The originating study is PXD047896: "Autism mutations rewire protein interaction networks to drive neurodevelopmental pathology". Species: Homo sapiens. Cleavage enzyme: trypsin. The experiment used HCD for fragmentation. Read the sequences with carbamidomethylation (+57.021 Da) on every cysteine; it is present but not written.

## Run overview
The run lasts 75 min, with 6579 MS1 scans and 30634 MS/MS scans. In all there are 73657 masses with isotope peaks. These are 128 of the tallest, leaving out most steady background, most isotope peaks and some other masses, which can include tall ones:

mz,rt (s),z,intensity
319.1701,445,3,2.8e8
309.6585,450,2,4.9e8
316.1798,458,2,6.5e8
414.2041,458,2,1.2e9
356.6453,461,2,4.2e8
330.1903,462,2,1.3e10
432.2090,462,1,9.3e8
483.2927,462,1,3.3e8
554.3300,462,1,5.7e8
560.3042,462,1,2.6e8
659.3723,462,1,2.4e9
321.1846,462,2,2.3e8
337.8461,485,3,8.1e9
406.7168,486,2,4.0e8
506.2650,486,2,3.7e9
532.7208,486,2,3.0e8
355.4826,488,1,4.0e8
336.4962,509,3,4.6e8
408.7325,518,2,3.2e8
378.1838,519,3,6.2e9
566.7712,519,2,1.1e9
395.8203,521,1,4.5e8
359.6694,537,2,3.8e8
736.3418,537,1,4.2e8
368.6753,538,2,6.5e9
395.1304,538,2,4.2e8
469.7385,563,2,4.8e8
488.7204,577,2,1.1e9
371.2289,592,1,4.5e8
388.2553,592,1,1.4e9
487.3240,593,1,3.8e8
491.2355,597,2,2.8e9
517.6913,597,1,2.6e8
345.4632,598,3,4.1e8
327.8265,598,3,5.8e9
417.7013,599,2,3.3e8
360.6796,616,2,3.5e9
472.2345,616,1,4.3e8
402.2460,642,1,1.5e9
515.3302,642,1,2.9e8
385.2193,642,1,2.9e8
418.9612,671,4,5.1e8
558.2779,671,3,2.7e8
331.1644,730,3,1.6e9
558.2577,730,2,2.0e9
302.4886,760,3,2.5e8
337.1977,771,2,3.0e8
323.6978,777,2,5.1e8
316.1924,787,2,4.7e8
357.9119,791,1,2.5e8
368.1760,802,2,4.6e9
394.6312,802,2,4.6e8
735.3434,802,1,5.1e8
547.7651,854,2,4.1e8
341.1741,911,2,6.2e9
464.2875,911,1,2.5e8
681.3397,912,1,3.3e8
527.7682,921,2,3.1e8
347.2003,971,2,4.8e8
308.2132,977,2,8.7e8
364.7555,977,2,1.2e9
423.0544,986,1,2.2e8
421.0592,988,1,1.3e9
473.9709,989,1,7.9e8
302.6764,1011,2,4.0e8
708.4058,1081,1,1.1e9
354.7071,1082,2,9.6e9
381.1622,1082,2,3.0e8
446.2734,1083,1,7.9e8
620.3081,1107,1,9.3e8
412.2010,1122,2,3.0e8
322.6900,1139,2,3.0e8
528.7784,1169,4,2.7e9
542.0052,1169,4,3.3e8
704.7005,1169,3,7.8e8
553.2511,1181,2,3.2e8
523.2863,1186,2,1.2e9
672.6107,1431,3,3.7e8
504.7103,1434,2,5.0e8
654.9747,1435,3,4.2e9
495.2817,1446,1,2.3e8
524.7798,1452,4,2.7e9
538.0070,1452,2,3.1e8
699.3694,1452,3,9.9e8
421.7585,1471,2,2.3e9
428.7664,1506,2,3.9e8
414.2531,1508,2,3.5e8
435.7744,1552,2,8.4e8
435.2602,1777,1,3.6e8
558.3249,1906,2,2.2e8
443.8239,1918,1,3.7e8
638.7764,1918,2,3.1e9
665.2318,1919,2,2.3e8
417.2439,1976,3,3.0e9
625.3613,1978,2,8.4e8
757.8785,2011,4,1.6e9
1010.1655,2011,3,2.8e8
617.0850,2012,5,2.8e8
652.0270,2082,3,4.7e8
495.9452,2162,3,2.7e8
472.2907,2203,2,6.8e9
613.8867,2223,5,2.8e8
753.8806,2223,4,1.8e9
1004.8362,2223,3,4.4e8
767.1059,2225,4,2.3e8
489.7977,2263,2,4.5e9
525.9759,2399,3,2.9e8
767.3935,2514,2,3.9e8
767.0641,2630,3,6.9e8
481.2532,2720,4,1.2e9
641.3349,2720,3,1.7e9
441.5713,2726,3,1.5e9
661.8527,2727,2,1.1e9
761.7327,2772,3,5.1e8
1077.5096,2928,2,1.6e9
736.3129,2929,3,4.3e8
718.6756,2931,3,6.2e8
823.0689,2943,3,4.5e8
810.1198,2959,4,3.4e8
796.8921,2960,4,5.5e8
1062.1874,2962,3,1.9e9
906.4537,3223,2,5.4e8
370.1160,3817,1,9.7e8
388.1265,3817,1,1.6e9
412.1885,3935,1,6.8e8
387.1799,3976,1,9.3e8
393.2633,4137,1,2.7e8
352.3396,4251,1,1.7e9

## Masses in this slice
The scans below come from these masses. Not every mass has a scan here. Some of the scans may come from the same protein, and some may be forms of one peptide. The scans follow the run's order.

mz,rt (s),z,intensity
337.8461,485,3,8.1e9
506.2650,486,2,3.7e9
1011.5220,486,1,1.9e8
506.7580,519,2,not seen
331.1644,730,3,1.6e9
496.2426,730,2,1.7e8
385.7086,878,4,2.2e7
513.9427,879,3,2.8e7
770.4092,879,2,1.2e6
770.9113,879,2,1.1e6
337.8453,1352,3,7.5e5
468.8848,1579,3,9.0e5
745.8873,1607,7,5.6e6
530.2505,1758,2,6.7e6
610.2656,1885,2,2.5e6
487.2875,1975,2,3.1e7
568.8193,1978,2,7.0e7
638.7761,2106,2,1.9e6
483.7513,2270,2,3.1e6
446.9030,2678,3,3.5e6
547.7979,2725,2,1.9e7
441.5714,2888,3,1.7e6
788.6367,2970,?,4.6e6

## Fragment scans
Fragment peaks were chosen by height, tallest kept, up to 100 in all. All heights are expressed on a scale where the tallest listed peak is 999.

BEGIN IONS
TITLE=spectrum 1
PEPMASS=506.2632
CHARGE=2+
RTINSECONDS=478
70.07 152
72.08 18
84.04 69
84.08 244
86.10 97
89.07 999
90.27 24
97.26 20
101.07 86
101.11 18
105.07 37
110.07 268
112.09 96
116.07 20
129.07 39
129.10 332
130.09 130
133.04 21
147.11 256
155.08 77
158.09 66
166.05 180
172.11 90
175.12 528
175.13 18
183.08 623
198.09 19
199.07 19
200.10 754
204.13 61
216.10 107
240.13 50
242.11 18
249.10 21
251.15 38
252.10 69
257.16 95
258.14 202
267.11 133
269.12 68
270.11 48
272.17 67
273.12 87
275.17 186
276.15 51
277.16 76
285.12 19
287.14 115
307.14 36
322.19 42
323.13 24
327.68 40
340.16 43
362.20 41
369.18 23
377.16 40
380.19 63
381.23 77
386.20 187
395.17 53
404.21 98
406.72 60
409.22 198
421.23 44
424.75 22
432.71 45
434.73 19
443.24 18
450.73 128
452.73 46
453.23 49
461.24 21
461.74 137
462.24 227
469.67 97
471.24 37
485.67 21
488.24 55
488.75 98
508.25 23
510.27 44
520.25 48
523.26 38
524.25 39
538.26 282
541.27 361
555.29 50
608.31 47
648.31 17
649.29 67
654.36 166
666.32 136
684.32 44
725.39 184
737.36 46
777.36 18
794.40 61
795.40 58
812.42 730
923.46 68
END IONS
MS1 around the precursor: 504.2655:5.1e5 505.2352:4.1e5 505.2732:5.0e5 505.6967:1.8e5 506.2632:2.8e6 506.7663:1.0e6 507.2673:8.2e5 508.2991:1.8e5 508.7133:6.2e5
Fragment assignments:
m/z 147.11: y1
m/z 275.17: y2
m/z 404.21: y3
m/z 541.27: y4
m/z 654.36: y5
m/z 327.68: y5²⁺
m/z 725.39: y6
m/z 812.42: y7
m/z 406.72: y7²⁺
m/z 200.10: b2
m/z 287.14: b3
m/z 608.31: b6
m/z 737.36: b7
m/z 129.10: y1-H2O
m/z 130.09: y1-NH3
m/z 257.16: y2-H2O
m/z 258.14: y2-NH3
m/z 386.20: y3-H2O
m/z 523.26: y4-H2O
m/z 524.25: y4-NH3
m/z 795.40: y7-NH3
m/z 923.46: y8-NH3
m/z 461.74: y8-H2O²⁺
m/z 462.24: y8-NH3²⁺
m/z 183.08: b2-NH3
m/z 269.12: b3-H2O
m/z 270.11: b3-NH3
m/z 340.16: b4-H2O
m/z 172.11: a2
m/z 198.09: int(QS-H2O)
m/z 216.10: int(QS)
m/z 249.10: int(HE-H2O)
m/z 251.15: int(LH)
m/z 267.11: int(HE)
m/z 322.19: int(ALH)
m/z 377.16: int(HEQ-H2O)
m/z 380.19: int(LHE)
m/z 395.17: int(HEQ)
m/z 409.22: int(SALH)
m/z 508.25: int(LHEQ)
m/z 84.04: imm E-H2O
m/z 84.08: imm K-NH3
m/z 86.10: imm L/I
m/z 101.07: imm Q
m/z 101.11: imm K
m/z 110.07: imm H
Match: AQSALHEQK
Estimated probability: 99%

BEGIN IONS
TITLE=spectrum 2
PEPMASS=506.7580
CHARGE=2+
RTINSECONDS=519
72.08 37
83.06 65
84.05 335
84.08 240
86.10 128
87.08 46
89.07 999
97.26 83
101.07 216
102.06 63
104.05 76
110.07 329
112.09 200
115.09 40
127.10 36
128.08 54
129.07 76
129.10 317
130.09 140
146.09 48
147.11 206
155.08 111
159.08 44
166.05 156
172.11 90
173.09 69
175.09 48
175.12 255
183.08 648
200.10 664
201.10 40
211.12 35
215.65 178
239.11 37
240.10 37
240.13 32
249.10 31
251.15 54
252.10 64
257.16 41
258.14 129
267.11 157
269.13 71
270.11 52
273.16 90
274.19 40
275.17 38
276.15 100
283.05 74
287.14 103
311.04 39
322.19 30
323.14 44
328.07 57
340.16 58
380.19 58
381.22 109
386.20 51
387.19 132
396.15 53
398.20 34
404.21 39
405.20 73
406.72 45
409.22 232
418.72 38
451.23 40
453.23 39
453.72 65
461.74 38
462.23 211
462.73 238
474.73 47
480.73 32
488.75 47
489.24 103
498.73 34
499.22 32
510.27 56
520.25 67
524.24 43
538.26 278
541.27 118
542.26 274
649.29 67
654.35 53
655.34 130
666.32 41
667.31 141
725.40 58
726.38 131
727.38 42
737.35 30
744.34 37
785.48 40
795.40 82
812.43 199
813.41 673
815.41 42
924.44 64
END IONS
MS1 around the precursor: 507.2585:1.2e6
Compared with scan 1, this peptide measures about 0.99 Da heavier. The peaks in common include that scan's b2, b3, b7 and y1. Moved by the same mass: that scan's y2 to 276.15, y3 to 405.20, y4 to 542.26, y5 to 655.34, y6 to 726.38.
Fragment assignments:
m/z 147.11: y1
m/z 276.15: y2
m/z 405.20: y3
m/z 542.26: y4
m/z 655.34: y5
m/z 726.38: y6
m/z 813.41: y7
m/z 200.10: b2
m/z 287.14: b3
m/z 737.35: b7
m/z 129.10: y1-H2O
m/z 130.09: y1-NH3
m/z 258.14: y2-H2O
m/z 387.19: y3-H2O
m/z 524.24: y4-H2O
m/z 795.40: y7-H2O
m/z 398.20: y7-H2O²⁺
m/z 924.44: y8-NH3
m/z 462.23: y8-H2O²⁺
m/z 462.73: y8-NH3²⁺
m/z 183.08: b2-NH3
m/z 269.13: b3-H2O
m/z 270.11: b3-NH3
m/z 340.16: b4-H2O
m/z 172.11: a2
m/z 322.19: int(ALH)
m/z 380.19: int(LHE)
m/z 396.15: int(HEQ(deam))
m/z 409.22: int(SALH)
m/z 451.23: int(ALHE)
m/z 84.05: imm E-H2O
m/z 84.08: imm K-NH3
m/z 86.10: imm L/I
m/z 101.07: imm Q
m/z 102.06: imm E
m/z 110.07: imm H
Match: AQSALHEQ(deam)K
Estimated probability: 95%

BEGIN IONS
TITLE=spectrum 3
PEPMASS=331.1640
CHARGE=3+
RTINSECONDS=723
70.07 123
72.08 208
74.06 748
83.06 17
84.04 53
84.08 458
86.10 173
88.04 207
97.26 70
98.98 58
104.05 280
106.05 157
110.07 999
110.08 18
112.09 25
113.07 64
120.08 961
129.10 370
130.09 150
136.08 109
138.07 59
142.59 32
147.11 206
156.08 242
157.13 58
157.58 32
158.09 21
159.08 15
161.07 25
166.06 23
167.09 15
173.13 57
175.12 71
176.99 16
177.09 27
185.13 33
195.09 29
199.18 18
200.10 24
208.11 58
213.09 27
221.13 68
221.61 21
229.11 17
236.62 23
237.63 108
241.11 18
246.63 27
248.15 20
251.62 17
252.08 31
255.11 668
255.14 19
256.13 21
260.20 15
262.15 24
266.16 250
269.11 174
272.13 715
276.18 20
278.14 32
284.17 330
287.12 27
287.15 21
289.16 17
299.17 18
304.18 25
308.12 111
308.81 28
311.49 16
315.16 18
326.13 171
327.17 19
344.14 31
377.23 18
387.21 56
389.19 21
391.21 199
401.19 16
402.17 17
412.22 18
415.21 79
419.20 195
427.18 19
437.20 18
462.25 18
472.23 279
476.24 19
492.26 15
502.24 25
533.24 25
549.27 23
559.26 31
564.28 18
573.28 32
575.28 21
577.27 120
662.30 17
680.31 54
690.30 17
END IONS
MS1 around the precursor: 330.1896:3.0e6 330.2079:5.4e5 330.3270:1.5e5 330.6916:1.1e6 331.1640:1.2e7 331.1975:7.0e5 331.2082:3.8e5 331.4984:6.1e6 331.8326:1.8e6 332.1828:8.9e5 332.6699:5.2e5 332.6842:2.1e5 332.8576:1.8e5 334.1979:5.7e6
Fragment assignments:
m/z 147.11: y1
m/z 74.06: y1²⁺
m/z 284.17: y2
m/z 142.59: y2²⁺
m/z 415.21: y3
m/z 208.11: y3²⁺
m/z 472.23: y4
m/z 236.62: y4²⁺
m/z 573.28: y5
m/z 287.15: y5²⁺
m/z 272.13: b2
m/z 419.20: b3
m/z 577.27: b5
m/z 129.10: y1-H2O
m/z 130.09: y1-NH3
m/z 266.16: y2-H2O
m/z 278.14: y5-H2O²⁺
m/z 255.11: b2-NH3
m/z 401.19: b3-H2O
m/z 502.24: b4-H2O
m/z 251.62: b4-H2O²⁺
m/z 559.26: b5-H2O
m/z 690.30: b6-H2O
m/z 88.04: a1
m/z 391.21: a3
m/z 159.08: int(TG)
m/z 241.11: int(MH-CO)
m/z 269.11: int(MH)
m/z 276.18: int(RF-CO)
m/z 304.18: int(RF)
m/z 326.13: int(GMH)
m/z 427.18: int(TGMH)
m/z 462.25: int(RFTG)
m/z 84.08: imm K-NH3
m/z 104.05: imm M
m/z 110.07: imm H
m/z 112.09: imm R-NH3
m/z 120.08: imm F
Match: DRFTGMHK
Estimated probability: 99%

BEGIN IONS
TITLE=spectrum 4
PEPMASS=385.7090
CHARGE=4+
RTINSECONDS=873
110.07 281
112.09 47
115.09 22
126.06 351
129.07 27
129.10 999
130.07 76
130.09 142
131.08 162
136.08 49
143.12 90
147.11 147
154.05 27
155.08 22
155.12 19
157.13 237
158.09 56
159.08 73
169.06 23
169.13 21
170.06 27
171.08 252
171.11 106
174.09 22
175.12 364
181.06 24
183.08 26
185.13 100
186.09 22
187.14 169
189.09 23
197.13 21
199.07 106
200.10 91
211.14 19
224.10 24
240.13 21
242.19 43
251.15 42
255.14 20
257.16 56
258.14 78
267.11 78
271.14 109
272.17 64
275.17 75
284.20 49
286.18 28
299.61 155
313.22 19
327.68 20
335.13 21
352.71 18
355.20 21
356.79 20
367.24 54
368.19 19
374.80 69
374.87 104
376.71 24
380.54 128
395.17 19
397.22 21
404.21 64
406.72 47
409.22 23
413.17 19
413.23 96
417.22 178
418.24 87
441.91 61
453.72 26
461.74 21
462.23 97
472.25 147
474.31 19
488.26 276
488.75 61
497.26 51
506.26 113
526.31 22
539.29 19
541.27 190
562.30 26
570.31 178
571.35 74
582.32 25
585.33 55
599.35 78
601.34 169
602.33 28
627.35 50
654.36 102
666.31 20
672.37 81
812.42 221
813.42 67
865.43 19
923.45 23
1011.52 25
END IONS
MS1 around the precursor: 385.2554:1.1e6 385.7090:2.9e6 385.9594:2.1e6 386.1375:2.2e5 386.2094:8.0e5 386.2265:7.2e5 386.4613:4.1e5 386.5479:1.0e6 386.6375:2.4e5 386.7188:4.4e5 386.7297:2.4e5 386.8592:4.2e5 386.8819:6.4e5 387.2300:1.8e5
Compared with scan 1, the neutral mass is about 528.30 Da heavier. Shared peaks include scan 1's y1, y2, y3, y4, y5, y5²⁺, y7 and y7²⁺.
Fragment assignments:
m/z 147.11: y1
m/z 275.17: y2
m/z 404.21: y3
m/z 541.27: y4
m/z 271.14: y4²⁺
m/z 654.36: y5
m/z 327.68: y5²⁺
m/z 812.42: y7
m/z 406.72: y7²⁺
m/z 1011.52: y9
m/z 506.26: y9²⁺
m/z 570.31: y10²⁺
m/z 380.54: y10³⁺
m/z 418.24: y11³⁺
m/z 441.91: y12³⁺
m/z 129.10: y1-H2O
m/z 130.09: y1-NH3
m/z 257.16: y2-H2O
m/z 258.14: y2-NH3
m/z 923.45: y8-NH3
m/z 461.74: y8-H2O²⁺
m/z 462.23: y8-NH3²⁺
m/z 497.26: y9-H2O²⁺
m/z 199.07: b2-H2O
m/z 582.32: b6-H2O
m/z 189.09: a2
m/z 313.22: int(ALK)
m/z 395.17: int(HEQ)
m/z 409.22: int(SALH)
m/z 110.07: imm H
Match: ESALKAQSALHEQK
Estimated probability: 99%

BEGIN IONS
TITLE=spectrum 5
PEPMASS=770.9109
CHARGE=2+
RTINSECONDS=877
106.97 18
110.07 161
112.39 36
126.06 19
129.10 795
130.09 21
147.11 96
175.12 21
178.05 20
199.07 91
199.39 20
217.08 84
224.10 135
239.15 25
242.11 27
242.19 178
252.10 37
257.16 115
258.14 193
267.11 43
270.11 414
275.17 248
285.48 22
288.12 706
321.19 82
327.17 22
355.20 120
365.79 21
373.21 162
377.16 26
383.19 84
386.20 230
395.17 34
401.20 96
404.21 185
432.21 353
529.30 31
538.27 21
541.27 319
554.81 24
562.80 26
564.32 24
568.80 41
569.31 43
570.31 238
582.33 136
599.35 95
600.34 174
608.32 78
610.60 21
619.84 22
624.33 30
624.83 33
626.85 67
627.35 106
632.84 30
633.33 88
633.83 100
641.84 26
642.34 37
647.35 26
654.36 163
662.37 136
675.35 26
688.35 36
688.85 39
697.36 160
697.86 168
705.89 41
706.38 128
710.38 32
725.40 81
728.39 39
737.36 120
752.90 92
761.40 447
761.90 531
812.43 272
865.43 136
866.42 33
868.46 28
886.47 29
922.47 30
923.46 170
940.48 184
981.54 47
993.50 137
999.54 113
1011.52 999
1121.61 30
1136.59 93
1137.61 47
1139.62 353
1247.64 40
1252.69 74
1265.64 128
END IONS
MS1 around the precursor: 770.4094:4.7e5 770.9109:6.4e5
Fragment assignments:
m/z 147.11: y1
m/z 275.17: y2
m/z 404.21: y3
m/z 541.27: y4
m/z 654.36: y5
m/z 725.40: y6
m/z 812.43: y7
m/z 940.48: y8
m/z 1011.52: y9
m/z 1139.62: y10
m/z 570.31: y10²⁺
m/z 1252.69: y11
m/z 626.85: y11²⁺
m/z 662.37: y12²⁺
m/z 705.89: y13²⁺
m/z 217.08: b2
m/z 288.12: b3
m/z 401.20: b4
m/z 529.30: b5
m/z 600.34: b6
m/z 728.39: b7
m/z 886.47: b9
m/z 999.54: b10
m/z 1136.59: b11
m/z 568.80: b11²⁺
m/z 1265.64: b12
m/z 633.33: b12²⁺
m/z 697.36: b13²⁺
m/z 129.10: y1-H2O
m/z 130.09: y1-NH3
m/z 257.16: y2-H2O
m/z 258.14: y2-NH3
m/z 386.20: y3-H2O
m/z 922.47: y8-H2O
m/z 923.46: y8-NH3
m/z 993.50: y9-H2O
m/z 1121.61: y10-H2O
m/z 199.07: b2-H2O
m/z 270.11: b3-H2O
m/z 383.19: b4-H2O
m/z 582.33: b6-H2O
m/z 710.38: b7-H2O
m/z 981.54: b10-H2O
m/z 1247.64: b12-H2O
m/z 624.33: b12-H2O²⁺
m/z 688.35: b13-H2O²⁺
m/z 373.21: a4
m/z 761.40: precursor-H2O²⁺
m/z 761.90: precursor-NH3²⁺
m/z 242.19: int(LK)
m/z 267.11: int(HE)
m/z 377.16: int(HEQ-H2O)
m/z 395.17: int(HEQ)
m/z 110.07: imm H
m/z 569.31: b11²⁺ isotope
m/z 624.83: b12-H2O²⁺ isotope
m/z 627.35: y11²⁺ isotope
m/z 633.83: b12²⁺ isotope
m/z 688.85: b13-H2O²⁺ isotope
m/z 697.86: b13²⁺ isotope
Match: ESALKAQSALHEQK via the M+1 peak
Estimated probability: 99%

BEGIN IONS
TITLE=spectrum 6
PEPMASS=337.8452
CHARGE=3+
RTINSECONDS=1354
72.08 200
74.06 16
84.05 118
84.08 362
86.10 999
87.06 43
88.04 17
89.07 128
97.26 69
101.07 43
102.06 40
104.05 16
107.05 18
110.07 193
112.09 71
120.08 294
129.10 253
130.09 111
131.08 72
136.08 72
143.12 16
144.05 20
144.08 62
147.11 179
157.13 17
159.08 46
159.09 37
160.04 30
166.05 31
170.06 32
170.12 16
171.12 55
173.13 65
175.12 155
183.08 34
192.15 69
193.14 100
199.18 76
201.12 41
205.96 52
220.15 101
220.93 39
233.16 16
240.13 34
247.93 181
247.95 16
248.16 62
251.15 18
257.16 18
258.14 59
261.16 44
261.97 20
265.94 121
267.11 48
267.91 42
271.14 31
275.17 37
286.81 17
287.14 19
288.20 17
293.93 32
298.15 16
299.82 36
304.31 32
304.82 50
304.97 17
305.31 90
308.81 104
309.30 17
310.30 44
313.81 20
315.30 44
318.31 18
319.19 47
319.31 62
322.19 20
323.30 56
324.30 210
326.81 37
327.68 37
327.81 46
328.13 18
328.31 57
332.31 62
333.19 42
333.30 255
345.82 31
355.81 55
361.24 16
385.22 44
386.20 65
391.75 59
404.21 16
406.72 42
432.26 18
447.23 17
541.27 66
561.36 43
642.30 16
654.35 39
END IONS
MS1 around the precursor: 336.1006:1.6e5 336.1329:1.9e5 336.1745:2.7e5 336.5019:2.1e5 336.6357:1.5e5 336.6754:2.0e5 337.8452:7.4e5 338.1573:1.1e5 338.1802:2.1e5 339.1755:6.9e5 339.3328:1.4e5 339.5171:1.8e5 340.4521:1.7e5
Same neutral mass as scan 1, in a different charge state, but 15 min later. Shared peaks include that scan's y1, y2, y3, y4, y5, y5²⁺ and y7²⁺.
Fragment assignments:
m/z 147.11: y1
m/z 74.06: y1²⁺
m/z 275.17: y2
m/z 404.21: y3
m/z 541.27: y4
m/z 271.14: y4²⁺
m/z 654.35: y5
m/z 327.68: y5²⁺
m/z 406.72: y7²⁺
m/z 129.10: y1-H2O
m/z 130.09: y1-NH3
m/z 257.16: y2-H2O
m/z 258.14: y2-NH3
m/z 386.20: y3-H2O
m/z 183.08: b2-NH3
m/z 322.19: int(ALH)
m/z 84.05: imm E-H2O
m/z 84.08: imm K-NH3
m/z 86.10: imm L/I
m/z 101.07: imm Q
m/z 102.06: imm E
m/z 110.07: imm H
Match: AQSALHEQK
Estimated probability: 99%

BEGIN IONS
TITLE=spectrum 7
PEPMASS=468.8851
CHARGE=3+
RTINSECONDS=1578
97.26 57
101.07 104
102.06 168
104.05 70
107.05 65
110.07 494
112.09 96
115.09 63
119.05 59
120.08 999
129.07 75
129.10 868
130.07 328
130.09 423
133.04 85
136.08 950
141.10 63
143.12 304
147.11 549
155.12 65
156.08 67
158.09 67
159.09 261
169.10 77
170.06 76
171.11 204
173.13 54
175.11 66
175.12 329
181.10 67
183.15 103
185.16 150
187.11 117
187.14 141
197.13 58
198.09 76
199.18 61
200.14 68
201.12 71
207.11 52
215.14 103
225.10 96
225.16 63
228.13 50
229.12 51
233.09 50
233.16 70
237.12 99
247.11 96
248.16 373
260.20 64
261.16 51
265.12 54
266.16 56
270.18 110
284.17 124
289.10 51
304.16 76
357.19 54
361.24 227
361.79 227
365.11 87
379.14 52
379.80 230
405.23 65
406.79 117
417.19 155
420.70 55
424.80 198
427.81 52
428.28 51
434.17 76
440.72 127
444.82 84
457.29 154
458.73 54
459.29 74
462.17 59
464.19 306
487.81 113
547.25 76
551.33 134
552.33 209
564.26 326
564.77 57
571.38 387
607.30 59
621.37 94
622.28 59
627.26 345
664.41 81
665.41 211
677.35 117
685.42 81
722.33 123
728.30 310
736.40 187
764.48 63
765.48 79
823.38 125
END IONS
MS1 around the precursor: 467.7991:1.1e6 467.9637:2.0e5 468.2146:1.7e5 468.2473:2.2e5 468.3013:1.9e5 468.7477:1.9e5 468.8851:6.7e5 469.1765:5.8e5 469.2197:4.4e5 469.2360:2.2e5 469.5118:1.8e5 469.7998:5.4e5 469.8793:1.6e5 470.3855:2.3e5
Fragment assignments:
m/z 175.12: y1
m/z 304.16: y2
m/z 464.19: y3
m/z 627.26: y4
m/z 728.30: y5
m/z 417.19: b4
m/z 564.26: b5
m/z 677.35: b6
m/z 158.09: y1-NH3
m/z 823.38: y6-H2O
m/z 169.10: b2-NH3
m/z 289.10: int(GCA)
m/z 379.14: int(CAF)
m/z 102.06: imm E
m/z 112.09: imm R-NH3
m/z 120.08: imm F
m/z 133.04: imm C(cam)
m/z 136.08: imm Y
Match: KGCAFLTYCER
Estimated probability: 99%

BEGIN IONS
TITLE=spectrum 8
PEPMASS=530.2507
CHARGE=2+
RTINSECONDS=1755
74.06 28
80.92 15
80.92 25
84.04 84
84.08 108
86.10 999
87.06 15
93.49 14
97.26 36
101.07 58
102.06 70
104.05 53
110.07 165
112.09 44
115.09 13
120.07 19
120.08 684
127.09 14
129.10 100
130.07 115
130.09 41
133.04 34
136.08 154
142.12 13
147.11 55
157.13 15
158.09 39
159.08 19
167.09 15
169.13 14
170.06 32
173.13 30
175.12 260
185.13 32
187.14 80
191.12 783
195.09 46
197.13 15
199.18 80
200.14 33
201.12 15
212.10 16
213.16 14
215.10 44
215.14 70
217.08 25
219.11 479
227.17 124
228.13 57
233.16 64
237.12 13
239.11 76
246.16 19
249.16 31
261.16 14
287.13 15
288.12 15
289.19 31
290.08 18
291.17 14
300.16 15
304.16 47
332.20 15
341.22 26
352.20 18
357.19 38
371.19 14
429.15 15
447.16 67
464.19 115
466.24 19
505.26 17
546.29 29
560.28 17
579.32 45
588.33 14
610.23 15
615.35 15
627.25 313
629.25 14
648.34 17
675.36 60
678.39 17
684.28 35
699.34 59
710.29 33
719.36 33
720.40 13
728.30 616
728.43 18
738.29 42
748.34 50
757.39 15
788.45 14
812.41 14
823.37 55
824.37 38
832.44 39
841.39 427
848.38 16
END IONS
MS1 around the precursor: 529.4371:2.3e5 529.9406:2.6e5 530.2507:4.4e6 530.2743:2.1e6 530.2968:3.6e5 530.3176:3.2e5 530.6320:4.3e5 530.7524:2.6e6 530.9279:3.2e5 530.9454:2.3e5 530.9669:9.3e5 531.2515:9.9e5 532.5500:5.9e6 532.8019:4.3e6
Relative to scan 7, this peptide measures about 345.15 Da lighter. Shared peaks include that scan's y1, y2, y3, y4 and y5. Shifted by that mass: that scan's b5 to 219.11 (b2 here), b6 to 332.20 (b3 here).
Fragment assignments:
m/z 175.12: y1
m/z 304.16: y2
m/z 464.19: y3
m/z 627.25: y4
m/z 728.30: y5
m/z 841.39: y6
m/z 219.11: b2
m/z 332.20: b3
m/z 158.09: y1-NH3
m/z 287.13: y2-NH3
m/z 447.16: y3-NH3
m/z 610.23: y4-NH3
m/z 710.29: y5-H2O
m/z 823.37: y6-H2O
m/z 824.37: y6-NH3
m/z 191.12: a2
m/z 187.14: int(LT-CO)
m/z 197.13: int(LT-H2O)
m/z 215.14: int(LT)
m/z 233.16: int(FL-CO)
m/z 261.16: int(FL)
m/z 290.08: int(CE)
m/z 74.06: imm T
m/z 84.04: imm E-H2O
m/z 86.10: imm L/I
m/z 102.06: imm E
m/z 112.09: imm R-NH3
m/z 120.08: imm F
m/z 133.04: imm C(cam)
m/z 136.08: imm Y
Match: AFLTYCER
Estimated probability: 99%

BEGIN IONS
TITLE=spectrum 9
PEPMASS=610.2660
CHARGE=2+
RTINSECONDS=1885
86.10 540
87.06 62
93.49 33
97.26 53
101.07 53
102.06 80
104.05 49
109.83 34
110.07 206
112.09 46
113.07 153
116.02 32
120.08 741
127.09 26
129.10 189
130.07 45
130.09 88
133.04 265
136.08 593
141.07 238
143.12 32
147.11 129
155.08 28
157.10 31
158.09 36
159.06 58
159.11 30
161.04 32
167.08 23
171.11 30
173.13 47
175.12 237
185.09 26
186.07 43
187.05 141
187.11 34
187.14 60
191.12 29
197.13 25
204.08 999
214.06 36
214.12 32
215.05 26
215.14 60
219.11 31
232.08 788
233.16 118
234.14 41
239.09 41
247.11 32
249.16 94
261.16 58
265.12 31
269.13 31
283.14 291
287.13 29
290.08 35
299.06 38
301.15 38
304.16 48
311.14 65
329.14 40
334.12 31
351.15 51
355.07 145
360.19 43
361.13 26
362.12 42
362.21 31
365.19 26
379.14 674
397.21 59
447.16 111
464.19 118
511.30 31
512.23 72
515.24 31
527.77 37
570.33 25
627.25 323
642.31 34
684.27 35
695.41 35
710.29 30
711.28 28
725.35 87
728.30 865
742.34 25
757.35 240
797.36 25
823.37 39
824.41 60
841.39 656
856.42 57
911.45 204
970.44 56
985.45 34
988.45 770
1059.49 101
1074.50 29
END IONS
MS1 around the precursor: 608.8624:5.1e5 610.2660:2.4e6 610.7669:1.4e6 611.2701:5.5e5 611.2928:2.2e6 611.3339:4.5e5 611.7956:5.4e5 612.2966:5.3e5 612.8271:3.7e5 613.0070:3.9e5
Relative to scan 8, this peptide measures about 160.03 Da heavier. Recurring here: scan 8's y1, y2, y3, y4, y5 and y6. Shifted by that mass: scan 8's b2 to 379.14 (b3 here).
Fragment assignments:
m/z 175.12: y1
m/z 304.16: y2
m/z 464.19: y3
m/z 627.25: y4
m/z 728.30: y5
m/z 841.39: y6
m/z 988.45: y7
m/z 1059.49: y8
m/z 232.08: b2
m/z 379.14: b3
m/z 158.09: y1-NH3
m/z 287.13: y2-NH3
m/z 447.16: y3-NH3
m/z 710.29: y5-H2O
m/z 711.28: y5-NH3
m/z 823.37: y6-H2O
m/z 970.44: y7-H2O
m/z 214.06: b2-H2O
m/z 361.13: b3-H2O
m/z 133.04: a1
m/z 204.08: a2
m/z 351.15: a3
m/z 187.14: int(LT-CO)
m/z 191.12: int(AF-CO)
m/z 197.13: int(LT-H2O)
m/z 215.14: int(LT)
m/z 219.11: int(AF)
m/z 233.16: int(FL-CO)
m/z 247.11: int(TY-H2O)
m/z 261.16: int(FL)
m/z 265.12: int(TY)
m/z 290.08: int(CE)
m/z 362.21: int(FLT)
m/z 86.10: imm L/I
m/z 102.06: imm E
m/z 112.09: imm R-NH3
m/z 120.08: imm F
m/z 136.08: imm Y
Match: CAFLTYCER
Estimated probability: 99%

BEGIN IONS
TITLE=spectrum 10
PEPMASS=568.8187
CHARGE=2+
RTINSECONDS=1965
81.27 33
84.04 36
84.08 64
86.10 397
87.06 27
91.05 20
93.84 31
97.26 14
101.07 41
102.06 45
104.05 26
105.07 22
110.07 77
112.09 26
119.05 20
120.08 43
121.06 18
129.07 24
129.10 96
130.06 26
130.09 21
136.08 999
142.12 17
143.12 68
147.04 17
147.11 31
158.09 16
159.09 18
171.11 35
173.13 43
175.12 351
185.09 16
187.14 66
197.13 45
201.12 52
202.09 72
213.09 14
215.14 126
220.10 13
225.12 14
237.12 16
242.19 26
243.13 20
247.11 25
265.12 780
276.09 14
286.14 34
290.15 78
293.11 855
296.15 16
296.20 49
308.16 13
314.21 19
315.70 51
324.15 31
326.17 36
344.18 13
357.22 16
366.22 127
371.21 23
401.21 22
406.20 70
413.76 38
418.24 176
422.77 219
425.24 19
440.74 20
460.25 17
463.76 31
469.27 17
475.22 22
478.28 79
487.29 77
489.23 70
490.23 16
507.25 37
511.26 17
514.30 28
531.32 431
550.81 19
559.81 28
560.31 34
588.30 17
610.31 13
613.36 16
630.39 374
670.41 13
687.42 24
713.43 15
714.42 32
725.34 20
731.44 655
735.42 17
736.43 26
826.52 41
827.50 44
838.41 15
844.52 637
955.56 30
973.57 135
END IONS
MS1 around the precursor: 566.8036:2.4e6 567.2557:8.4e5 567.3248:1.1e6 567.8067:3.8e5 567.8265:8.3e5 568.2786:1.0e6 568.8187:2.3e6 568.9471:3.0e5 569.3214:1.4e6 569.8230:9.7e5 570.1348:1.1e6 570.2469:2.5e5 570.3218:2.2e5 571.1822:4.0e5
Fragment assignments:
m/z 175.12: y1
m/z 290.15: y2
m/z 418.24: y3
m/z 531.32: y4
m/z 630.39: y5
m/z 315.70: y5²⁺
m/z 731.44: y6
m/z 366.22: y6²⁺
m/z 844.52: y7
m/z 422.77: y7²⁺
m/z 973.57: y8
m/z 487.29: y8²⁺
m/z 293.11: b2
m/z 406.20: b3
m/z 507.25: b4
m/z 158.09: y1-NH3
m/z 401.21: y3-NH3
m/z 514.30: y4-NH3
m/z 613.36: y5-NH3
m/z 713.43: y6-H2O
m/z 714.42: y6-NH3
m/z 357.22: y6-H2O²⁺
m/z 826.52: y7-H2O
m/z 827.50: y7-NH3
m/z 413.76: y7-H2O²⁺
m/z 955.56: y8-H2O
m/z 478.28: y8-H2O²⁺
m/z 489.23: b4-H2O
m/z 588.30: b5-H2O
m/z 265.12: a2
m/z 559.81: precursor-H2O²⁺
m/z 173.13: int(TV-CO)
m/z 187.14: int(LT-CO)
m/z 197.13: int(LT-H2O)
m/z 201.12: int(TV)
m/z 215.14: int(LT)
m/z 225.12: int(EL-H2O)
m/z 242.19: int(LK)
m/z 243.13: int(EL)
m/z 296.20: int(LTV-H2O)
m/z 314.21: int(LTV)
m/z 326.17: int(ELT-H2O)
m/z 344.18: int(ELT)
m/z 84.04: imm E-H2O
m/z 84.08: imm K-NH3
m/z 86.10: imm L/I
m/z 102.06: imm E
m/z 112.09: imm R-NH3
m/z 136.08: imm Y
m/z 560.31: precursor-H2O²⁺ isotope
Match: YELTVLKDR
Estimated probability: 99%

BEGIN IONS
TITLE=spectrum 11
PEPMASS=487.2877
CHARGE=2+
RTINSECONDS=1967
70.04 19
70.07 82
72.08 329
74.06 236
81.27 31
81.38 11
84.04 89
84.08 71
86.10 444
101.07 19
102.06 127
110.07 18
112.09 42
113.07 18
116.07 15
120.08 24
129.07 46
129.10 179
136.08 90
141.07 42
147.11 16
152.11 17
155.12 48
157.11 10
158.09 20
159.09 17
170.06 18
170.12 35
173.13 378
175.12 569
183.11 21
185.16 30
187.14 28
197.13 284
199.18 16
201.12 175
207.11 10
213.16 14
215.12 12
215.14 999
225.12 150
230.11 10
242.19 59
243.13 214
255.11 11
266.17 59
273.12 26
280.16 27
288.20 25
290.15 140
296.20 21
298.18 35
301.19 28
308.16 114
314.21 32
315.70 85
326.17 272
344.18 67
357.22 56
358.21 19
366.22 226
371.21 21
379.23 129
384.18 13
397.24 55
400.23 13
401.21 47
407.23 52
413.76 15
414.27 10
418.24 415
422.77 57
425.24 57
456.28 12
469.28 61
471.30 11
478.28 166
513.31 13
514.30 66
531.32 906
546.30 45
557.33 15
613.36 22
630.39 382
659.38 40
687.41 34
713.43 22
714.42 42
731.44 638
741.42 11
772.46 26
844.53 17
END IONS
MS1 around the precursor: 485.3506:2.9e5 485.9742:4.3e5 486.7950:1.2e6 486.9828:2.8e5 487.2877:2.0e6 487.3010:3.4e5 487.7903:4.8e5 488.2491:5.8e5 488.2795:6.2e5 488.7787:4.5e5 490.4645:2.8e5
Against scan 10, the neutral mass is about 163.06 Da lighter. Recurring here: that scan's y3, y4, y5, y5²⁺, y6, y6²⁺, y7 and y7²⁺. Moved by the same mass: that scan's b3 to 243.13 (b2 here), b4 to 344.18 (b3 here).
Fragment assignments:
m/z 175.12: y1
m/z 290.15: y2
m/z 418.24: y3
m/z 531.32: y4
m/z 266.17: y4²⁺
m/z 630.39: y5
m/z 315.70: y5²⁺
m/z 731.44: y6
m/z 366.22: y6²⁺
m/z 844.53: y7
m/z 422.77: y7²⁺
m/z 243.13: b2
m/z 344.18: b3
m/z 400.23: b7²⁺
m/z 157.11: y1-H2O
m/z 158.09: y1-NH3
m/z 273.12: y2-NH3
m/z 401.21: y3-NH3
m/z 513.31: y4-H2O
m/z 514.30: y4-NH3
m/z 613.36: y5-NH3
m/z 713.43: y6-H2O
m/z 714.42: y6-NH3
m/z 357.22: y6-H2O²⁺
m/z 413.76: y7-H2O²⁺
m/z 225.12: b2-H2O
m/z 326.17: b3-H2O
m/z 425.24: b4-H2O
m/z 102.06: a1
m/z 215.14: a2
m/z 478.28: precursor-H2O²⁺
m/z 173.13: int(TV-CO)
m/z 183.11: int(TV-H2O)
m/z 185.16: int(VL-CO)
m/z 201.12: int(TV)
m/z 213.16: int(VL)
m/z 242.19: int(LK)
m/z 296.20: int(LTV-H2O)
m/z 314.21: int(LTV)
m/z 72.08: imm V
m/z 74.06: imm T
m/z 84.04: imm E-H2O
m/z 84.08: imm K-NH3
m/z 86.10: imm L/I
m/z 112.09: imm R-NH3
Match: ELTVLKDR
Estimated probability: 99%

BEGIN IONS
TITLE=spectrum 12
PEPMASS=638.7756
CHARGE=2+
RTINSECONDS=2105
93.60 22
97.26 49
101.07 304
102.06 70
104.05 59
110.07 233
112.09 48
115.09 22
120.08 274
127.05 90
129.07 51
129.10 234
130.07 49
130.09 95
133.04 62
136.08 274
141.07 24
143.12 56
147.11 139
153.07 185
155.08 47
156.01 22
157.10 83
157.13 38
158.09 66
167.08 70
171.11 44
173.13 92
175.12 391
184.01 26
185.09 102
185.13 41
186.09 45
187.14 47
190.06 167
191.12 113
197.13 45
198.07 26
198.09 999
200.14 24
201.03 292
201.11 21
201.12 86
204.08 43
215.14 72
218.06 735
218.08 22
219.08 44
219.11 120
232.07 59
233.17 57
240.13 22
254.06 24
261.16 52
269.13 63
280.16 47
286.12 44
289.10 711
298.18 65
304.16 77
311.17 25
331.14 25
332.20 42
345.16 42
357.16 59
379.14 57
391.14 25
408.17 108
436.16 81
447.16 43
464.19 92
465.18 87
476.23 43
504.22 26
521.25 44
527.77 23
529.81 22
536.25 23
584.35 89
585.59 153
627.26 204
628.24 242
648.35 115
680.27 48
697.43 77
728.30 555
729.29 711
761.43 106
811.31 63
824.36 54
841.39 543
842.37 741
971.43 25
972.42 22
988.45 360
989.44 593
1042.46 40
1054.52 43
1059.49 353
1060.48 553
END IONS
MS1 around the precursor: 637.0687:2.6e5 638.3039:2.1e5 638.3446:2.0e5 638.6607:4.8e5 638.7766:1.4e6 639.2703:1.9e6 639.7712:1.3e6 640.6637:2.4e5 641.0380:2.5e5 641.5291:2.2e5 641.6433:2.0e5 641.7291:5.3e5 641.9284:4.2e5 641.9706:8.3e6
Relative to scan 9, the neutral mass is about 57.02 Da heavier. Recurring here: scan 9's y1, y2, y3, y4, y5, y6, y7 and y8. Moved by the same mass: scan 9's b2 to 289.10 (b3 here), b3 to 436.16 (b4 here).
Fragment assignments:
m/z 175.12: y1
m/z 304.16: y2
m/z 464.19: y3
m/z 627.26: y4
m/z 728.30: y5
m/z 841.39: y6
m/z 988.45: y7
m/z 1059.49: y8
m/z 218.06: b2
m/z 289.10: b3
m/z 436.16: b4
m/z 158.09: y1-NH3
m/z 447.16: y3-NH3
m/z 824.36: y6-NH3
m/z 971.43: y7-NH3
m/z 1042.46: y8-NH3
m/z 190.06: a2
m/z 408.17: a4
m/z 332.20: int(AFL)
m/z 379.14: int(CAF)
m/z 102.06: imm E
m/z 112.09: imm R-NH3
m/z 120.08: imm F
m/z 133.04: imm C(cam)
m/z 136.08: imm Y
Match: GCAFLTYCER
Estimated probability: 99%

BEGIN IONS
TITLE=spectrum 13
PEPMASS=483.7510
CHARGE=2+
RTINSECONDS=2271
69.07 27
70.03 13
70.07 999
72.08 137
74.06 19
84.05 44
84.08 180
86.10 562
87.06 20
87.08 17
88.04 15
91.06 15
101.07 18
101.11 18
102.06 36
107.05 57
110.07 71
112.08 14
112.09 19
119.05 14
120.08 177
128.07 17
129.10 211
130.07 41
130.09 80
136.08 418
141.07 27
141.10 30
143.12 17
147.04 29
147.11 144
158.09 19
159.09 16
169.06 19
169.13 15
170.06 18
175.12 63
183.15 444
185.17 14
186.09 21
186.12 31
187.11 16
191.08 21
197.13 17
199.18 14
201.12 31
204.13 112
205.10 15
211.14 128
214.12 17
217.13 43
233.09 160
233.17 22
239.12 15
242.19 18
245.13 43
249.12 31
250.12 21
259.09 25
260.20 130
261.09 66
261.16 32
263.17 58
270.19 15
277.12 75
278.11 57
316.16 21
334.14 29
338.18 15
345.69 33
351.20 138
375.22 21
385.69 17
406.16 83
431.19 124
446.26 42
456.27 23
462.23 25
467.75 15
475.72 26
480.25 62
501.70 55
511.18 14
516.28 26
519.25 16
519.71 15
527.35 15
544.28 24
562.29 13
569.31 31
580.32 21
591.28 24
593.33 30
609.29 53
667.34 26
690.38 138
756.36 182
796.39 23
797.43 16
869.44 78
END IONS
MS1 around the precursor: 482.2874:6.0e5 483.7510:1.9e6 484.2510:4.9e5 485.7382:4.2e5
Fragment assignments:
m/z 147.11: y1
m/z 204.13: y2
m/z 351.20: y3
m/z 480.25: y4
m/z 609.29: y5
m/z 756.36: y6
m/z 869.44: y7
m/z 211.14: b2
m/z 129.10: y1-H2O
m/z 130.09: y1-NH3
m/z 186.12: y2-H2O
m/z 187.11: y2-NH3
m/z 462.23: y4-H2O
m/z 591.28: y5-H2O
m/z 183.15: a2
m/z 205.10: int(FG)
m/z 233.17: int(LF-CO)
m/z 249.12: int(FE-CO)
m/z 261.16: int(LF)
m/z 277.12: int(FE)
m/z 334.14: int(EFG)
m/z 406.16: int(FEE)
m/z 519.25: int(LFEE)
m/z 70.07: imm P
m/z 84.05: imm E-H2O
m/z 84.08: imm K-NH3
m/z 86.10: imm L/I
m/z 101.11: imm K
m/z 102.06: imm E
m/z 120.08: imm F
Match: PLFEEFGK
Estimated probability: 99%

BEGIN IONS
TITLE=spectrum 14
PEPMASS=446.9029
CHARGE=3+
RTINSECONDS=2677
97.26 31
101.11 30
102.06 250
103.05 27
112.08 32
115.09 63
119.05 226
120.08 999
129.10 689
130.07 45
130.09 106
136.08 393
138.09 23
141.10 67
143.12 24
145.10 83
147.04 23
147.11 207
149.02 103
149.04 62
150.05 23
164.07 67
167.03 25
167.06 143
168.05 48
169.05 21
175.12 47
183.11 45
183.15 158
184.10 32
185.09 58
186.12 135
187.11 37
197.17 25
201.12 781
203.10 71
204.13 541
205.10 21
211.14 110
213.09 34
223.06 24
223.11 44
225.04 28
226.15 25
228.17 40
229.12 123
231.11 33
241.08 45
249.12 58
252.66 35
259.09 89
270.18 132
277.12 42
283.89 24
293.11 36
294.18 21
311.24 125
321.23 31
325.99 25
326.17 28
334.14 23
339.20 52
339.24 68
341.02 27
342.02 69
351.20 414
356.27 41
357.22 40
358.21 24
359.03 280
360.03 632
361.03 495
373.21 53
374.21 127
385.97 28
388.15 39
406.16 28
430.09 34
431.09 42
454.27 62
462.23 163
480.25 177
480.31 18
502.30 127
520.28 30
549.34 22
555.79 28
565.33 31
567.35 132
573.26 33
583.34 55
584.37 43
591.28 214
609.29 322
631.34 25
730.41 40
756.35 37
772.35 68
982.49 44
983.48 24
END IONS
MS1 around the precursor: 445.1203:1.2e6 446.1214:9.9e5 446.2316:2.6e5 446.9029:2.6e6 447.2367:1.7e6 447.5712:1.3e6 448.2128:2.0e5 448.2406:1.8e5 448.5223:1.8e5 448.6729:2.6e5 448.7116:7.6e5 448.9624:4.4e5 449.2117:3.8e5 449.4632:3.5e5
Fragment assignments: no assignments
Match: no reliable match

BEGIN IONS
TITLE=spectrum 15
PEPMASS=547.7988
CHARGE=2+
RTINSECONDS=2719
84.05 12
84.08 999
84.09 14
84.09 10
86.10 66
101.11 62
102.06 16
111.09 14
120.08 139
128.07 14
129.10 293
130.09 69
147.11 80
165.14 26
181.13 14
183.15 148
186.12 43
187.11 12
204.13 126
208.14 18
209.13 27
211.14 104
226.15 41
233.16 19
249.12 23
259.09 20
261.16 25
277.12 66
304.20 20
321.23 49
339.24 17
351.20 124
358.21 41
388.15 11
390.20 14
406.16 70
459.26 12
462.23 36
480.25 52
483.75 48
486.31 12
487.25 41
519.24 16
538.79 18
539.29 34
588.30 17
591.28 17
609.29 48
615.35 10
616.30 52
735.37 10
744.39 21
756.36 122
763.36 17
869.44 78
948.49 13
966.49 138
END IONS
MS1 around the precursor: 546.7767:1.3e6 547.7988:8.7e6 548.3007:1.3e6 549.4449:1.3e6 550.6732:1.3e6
Against scan 13, the neutral mass is about 128.10 Da heavier. Recurring here: that scan's y1, y2, y3, y4, y5, y6 and y7. Moved by the same mass: scan 13's b2 to 339.24 (b3 here).
Fragment assignments:
m/z 147.11: y1
m/z 204.13: y2
m/z 351.20: y3
m/z 480.25: y4
m/z 609.29: y5
m/z 756.36: y6
m/z 869.44: y7
m/z 966.49: y8
m/z 483.75: y8²⁺
m/z 226.15: b2
m/z 339.24: b3
m/z 486.31: b4
m/z 615.35: b5
m/z 744.39: b6
m/z 948.49: b8
m/z 129.10: y1-H2O
m/z 130.09: y1-NH3
m/z 186.12: y2-H2O
m/z 187.11: y2-NH3
m/z 462.23: y4-H2O
m/z 591.28: y5-H2O
m/z 208.14: b2-H2O
m/z 209.13: b2-NH3
m/z 321.23: b3-H2O
m/z 101.11: a1
m/z 538.79: precursor-H2O²⁺
m/z 539.29: precursor-NH3²⁺
m/z 183.15: int(PL-CO)
m/z 211.14: int(PL)
m/z 233.16: int(LF-CO)
m/z 249.12: int(FE-CO)
m/z 261.16: int(LF)
m/z 277.12: int(FE)
m/z 358.21: int(PLF)
m/z 388.15: int(FEE-H2O)
m/z 390.20: int(LFE)
m/z 406.16: int(FEE)
m/z 487.25: int(PLFE)
m/z 519.24: int(LFEE)
m/z 616.30: int(PLFEE)
m/z 763.36: int(PLFEEF)
m/z 84.05: imm E-H2O
m/z 84.08: imm K-NH3
m/z 86.10: imm L/I
m/z 102.06: imm E
m/z 120.08: imm F
Match: KPLFEEFGK
Estimated probability: 99%

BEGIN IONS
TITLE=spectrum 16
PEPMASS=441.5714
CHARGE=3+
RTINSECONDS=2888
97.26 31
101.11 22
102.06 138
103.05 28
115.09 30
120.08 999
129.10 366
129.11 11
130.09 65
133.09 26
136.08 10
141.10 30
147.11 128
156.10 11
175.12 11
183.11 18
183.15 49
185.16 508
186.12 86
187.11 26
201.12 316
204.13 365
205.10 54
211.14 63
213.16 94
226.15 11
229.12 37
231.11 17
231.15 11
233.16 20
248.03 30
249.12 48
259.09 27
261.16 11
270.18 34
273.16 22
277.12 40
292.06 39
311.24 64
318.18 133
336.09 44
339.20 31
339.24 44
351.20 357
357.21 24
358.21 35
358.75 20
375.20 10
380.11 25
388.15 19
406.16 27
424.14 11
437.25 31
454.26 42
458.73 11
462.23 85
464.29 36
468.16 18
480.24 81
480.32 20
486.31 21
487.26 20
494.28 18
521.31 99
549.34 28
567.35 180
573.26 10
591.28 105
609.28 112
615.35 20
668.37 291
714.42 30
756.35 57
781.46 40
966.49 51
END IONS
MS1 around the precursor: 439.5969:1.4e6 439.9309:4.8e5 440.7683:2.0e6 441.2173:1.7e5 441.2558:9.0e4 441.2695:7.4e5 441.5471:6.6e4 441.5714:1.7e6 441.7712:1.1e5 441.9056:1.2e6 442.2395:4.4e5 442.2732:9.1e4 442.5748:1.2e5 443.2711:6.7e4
Compared with scan 15, this peptide measures about 228.11 Da heavier. The peaks in common include scan 15's y1, y2, y3, y4, y5, y6 and y8. Shifted by that mass: that scan's b2 to 454.26 (b4 here), b3 to 567.35 (b5 here), b4 to 714.42 (b6 here).
Fragment assignments:
m/z 147.11: y1
m/z 204.13: y2
m/z 351.20: y3
m/z 480.24: y4
m/z 609.28: y5
m/z 756.35: y6
m/z 966.49: y8
m/z 229.12: b2
m/z 357.21: b3
m/z 454.26: b4
m/z 567.35: b5
m/z 714.42: b6
m/z 129.10: y1-H2O
m/z 130.09: y1-NH3
m/z 186.12: y2-H2O
m/z 187.11: y2-NH3
m/z 462.23: y4-H2O
m/z 591.28: y5-H2O
m/z 339.20: b3-H2O
m/z 549.34: b5-H2O
m/z 201.12: a2
m/z 183.15: int(PL-CO)
m/z 205.10: int(FG)
m/z 211.14: int(PL)
m/z 226.15: int(KP)
m/z 233.16: int(LF-CO)
m/z 249.12: int(FE-CO)
m/z 259.09: int(EE)
m/z 261.16: int(LF)
m/z 277.12: int(FE)
m/z 339.24: int(LKP)
m/z 358.21: int(PLF)
m/z 388.15: int(FEE-H2O)
m/z 406.16: int(FEE)
m/z 486.31: int(KPLF)
m/z 487.26: int(PLFE)
m/z 101.11: imm K
m/z 102.06: imm E
m/z 120.08: imm F
Match: DLKPLFEEFGK
Estimated probability: 99%

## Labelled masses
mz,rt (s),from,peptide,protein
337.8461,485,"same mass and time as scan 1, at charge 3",AQSALHEQK,CELF4 (or a close relative)
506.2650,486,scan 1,AQSALHEQK,CELF4 (or a close relative)
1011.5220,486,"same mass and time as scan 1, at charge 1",AQSALHEQK,CELF4 (or a close relative)
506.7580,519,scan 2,AQSALHEQ(deam)K,CELF4 (or a close relative)
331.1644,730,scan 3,DRFTGMHK,CELF4
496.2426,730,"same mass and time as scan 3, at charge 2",DRFTGMHK,CELF4
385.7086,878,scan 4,ESALKAQSALHEQK,CELF4
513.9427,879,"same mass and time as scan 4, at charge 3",ESALKAQSALHEQK,CELF4
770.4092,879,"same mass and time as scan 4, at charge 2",ESALKAQSALHEQK,CELF4
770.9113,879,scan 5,ESALKAQSALHEQK via the M+1 peak,CELF4
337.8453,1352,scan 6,AQSALHEQK,CELF4 (or a close relative)
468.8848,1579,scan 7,KGCAFLTYCER,CELF4
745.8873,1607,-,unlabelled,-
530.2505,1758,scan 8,AFLTYCER,CELF4
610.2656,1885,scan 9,CAFLTYCER,CELF4
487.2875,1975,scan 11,ELTVLKDR,CELF4 (or a close relative)
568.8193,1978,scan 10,YELTVLKDR,CELF4 (or a close relative)
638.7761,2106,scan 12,GCAFLTYCER,CELF4
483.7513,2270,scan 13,PLFEEFGK,CELF4
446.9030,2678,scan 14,unlabelled,-
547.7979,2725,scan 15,KPLFEEFGK,CELF4
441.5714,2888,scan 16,DLKPLFEEFGK,CELF4
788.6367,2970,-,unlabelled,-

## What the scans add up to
- Scans 1, 2, 3, 4, 5, 6, 7, 8, 9, 10, 11, 12, 13, 15 and 16: 12 peptides of CUGBP Elav-like family member 4 (CELF4, Q9BZC1). These scans cover residues 69-79 and 81-119 of its 486 residues. 3 of the peptides could also come from a close relative.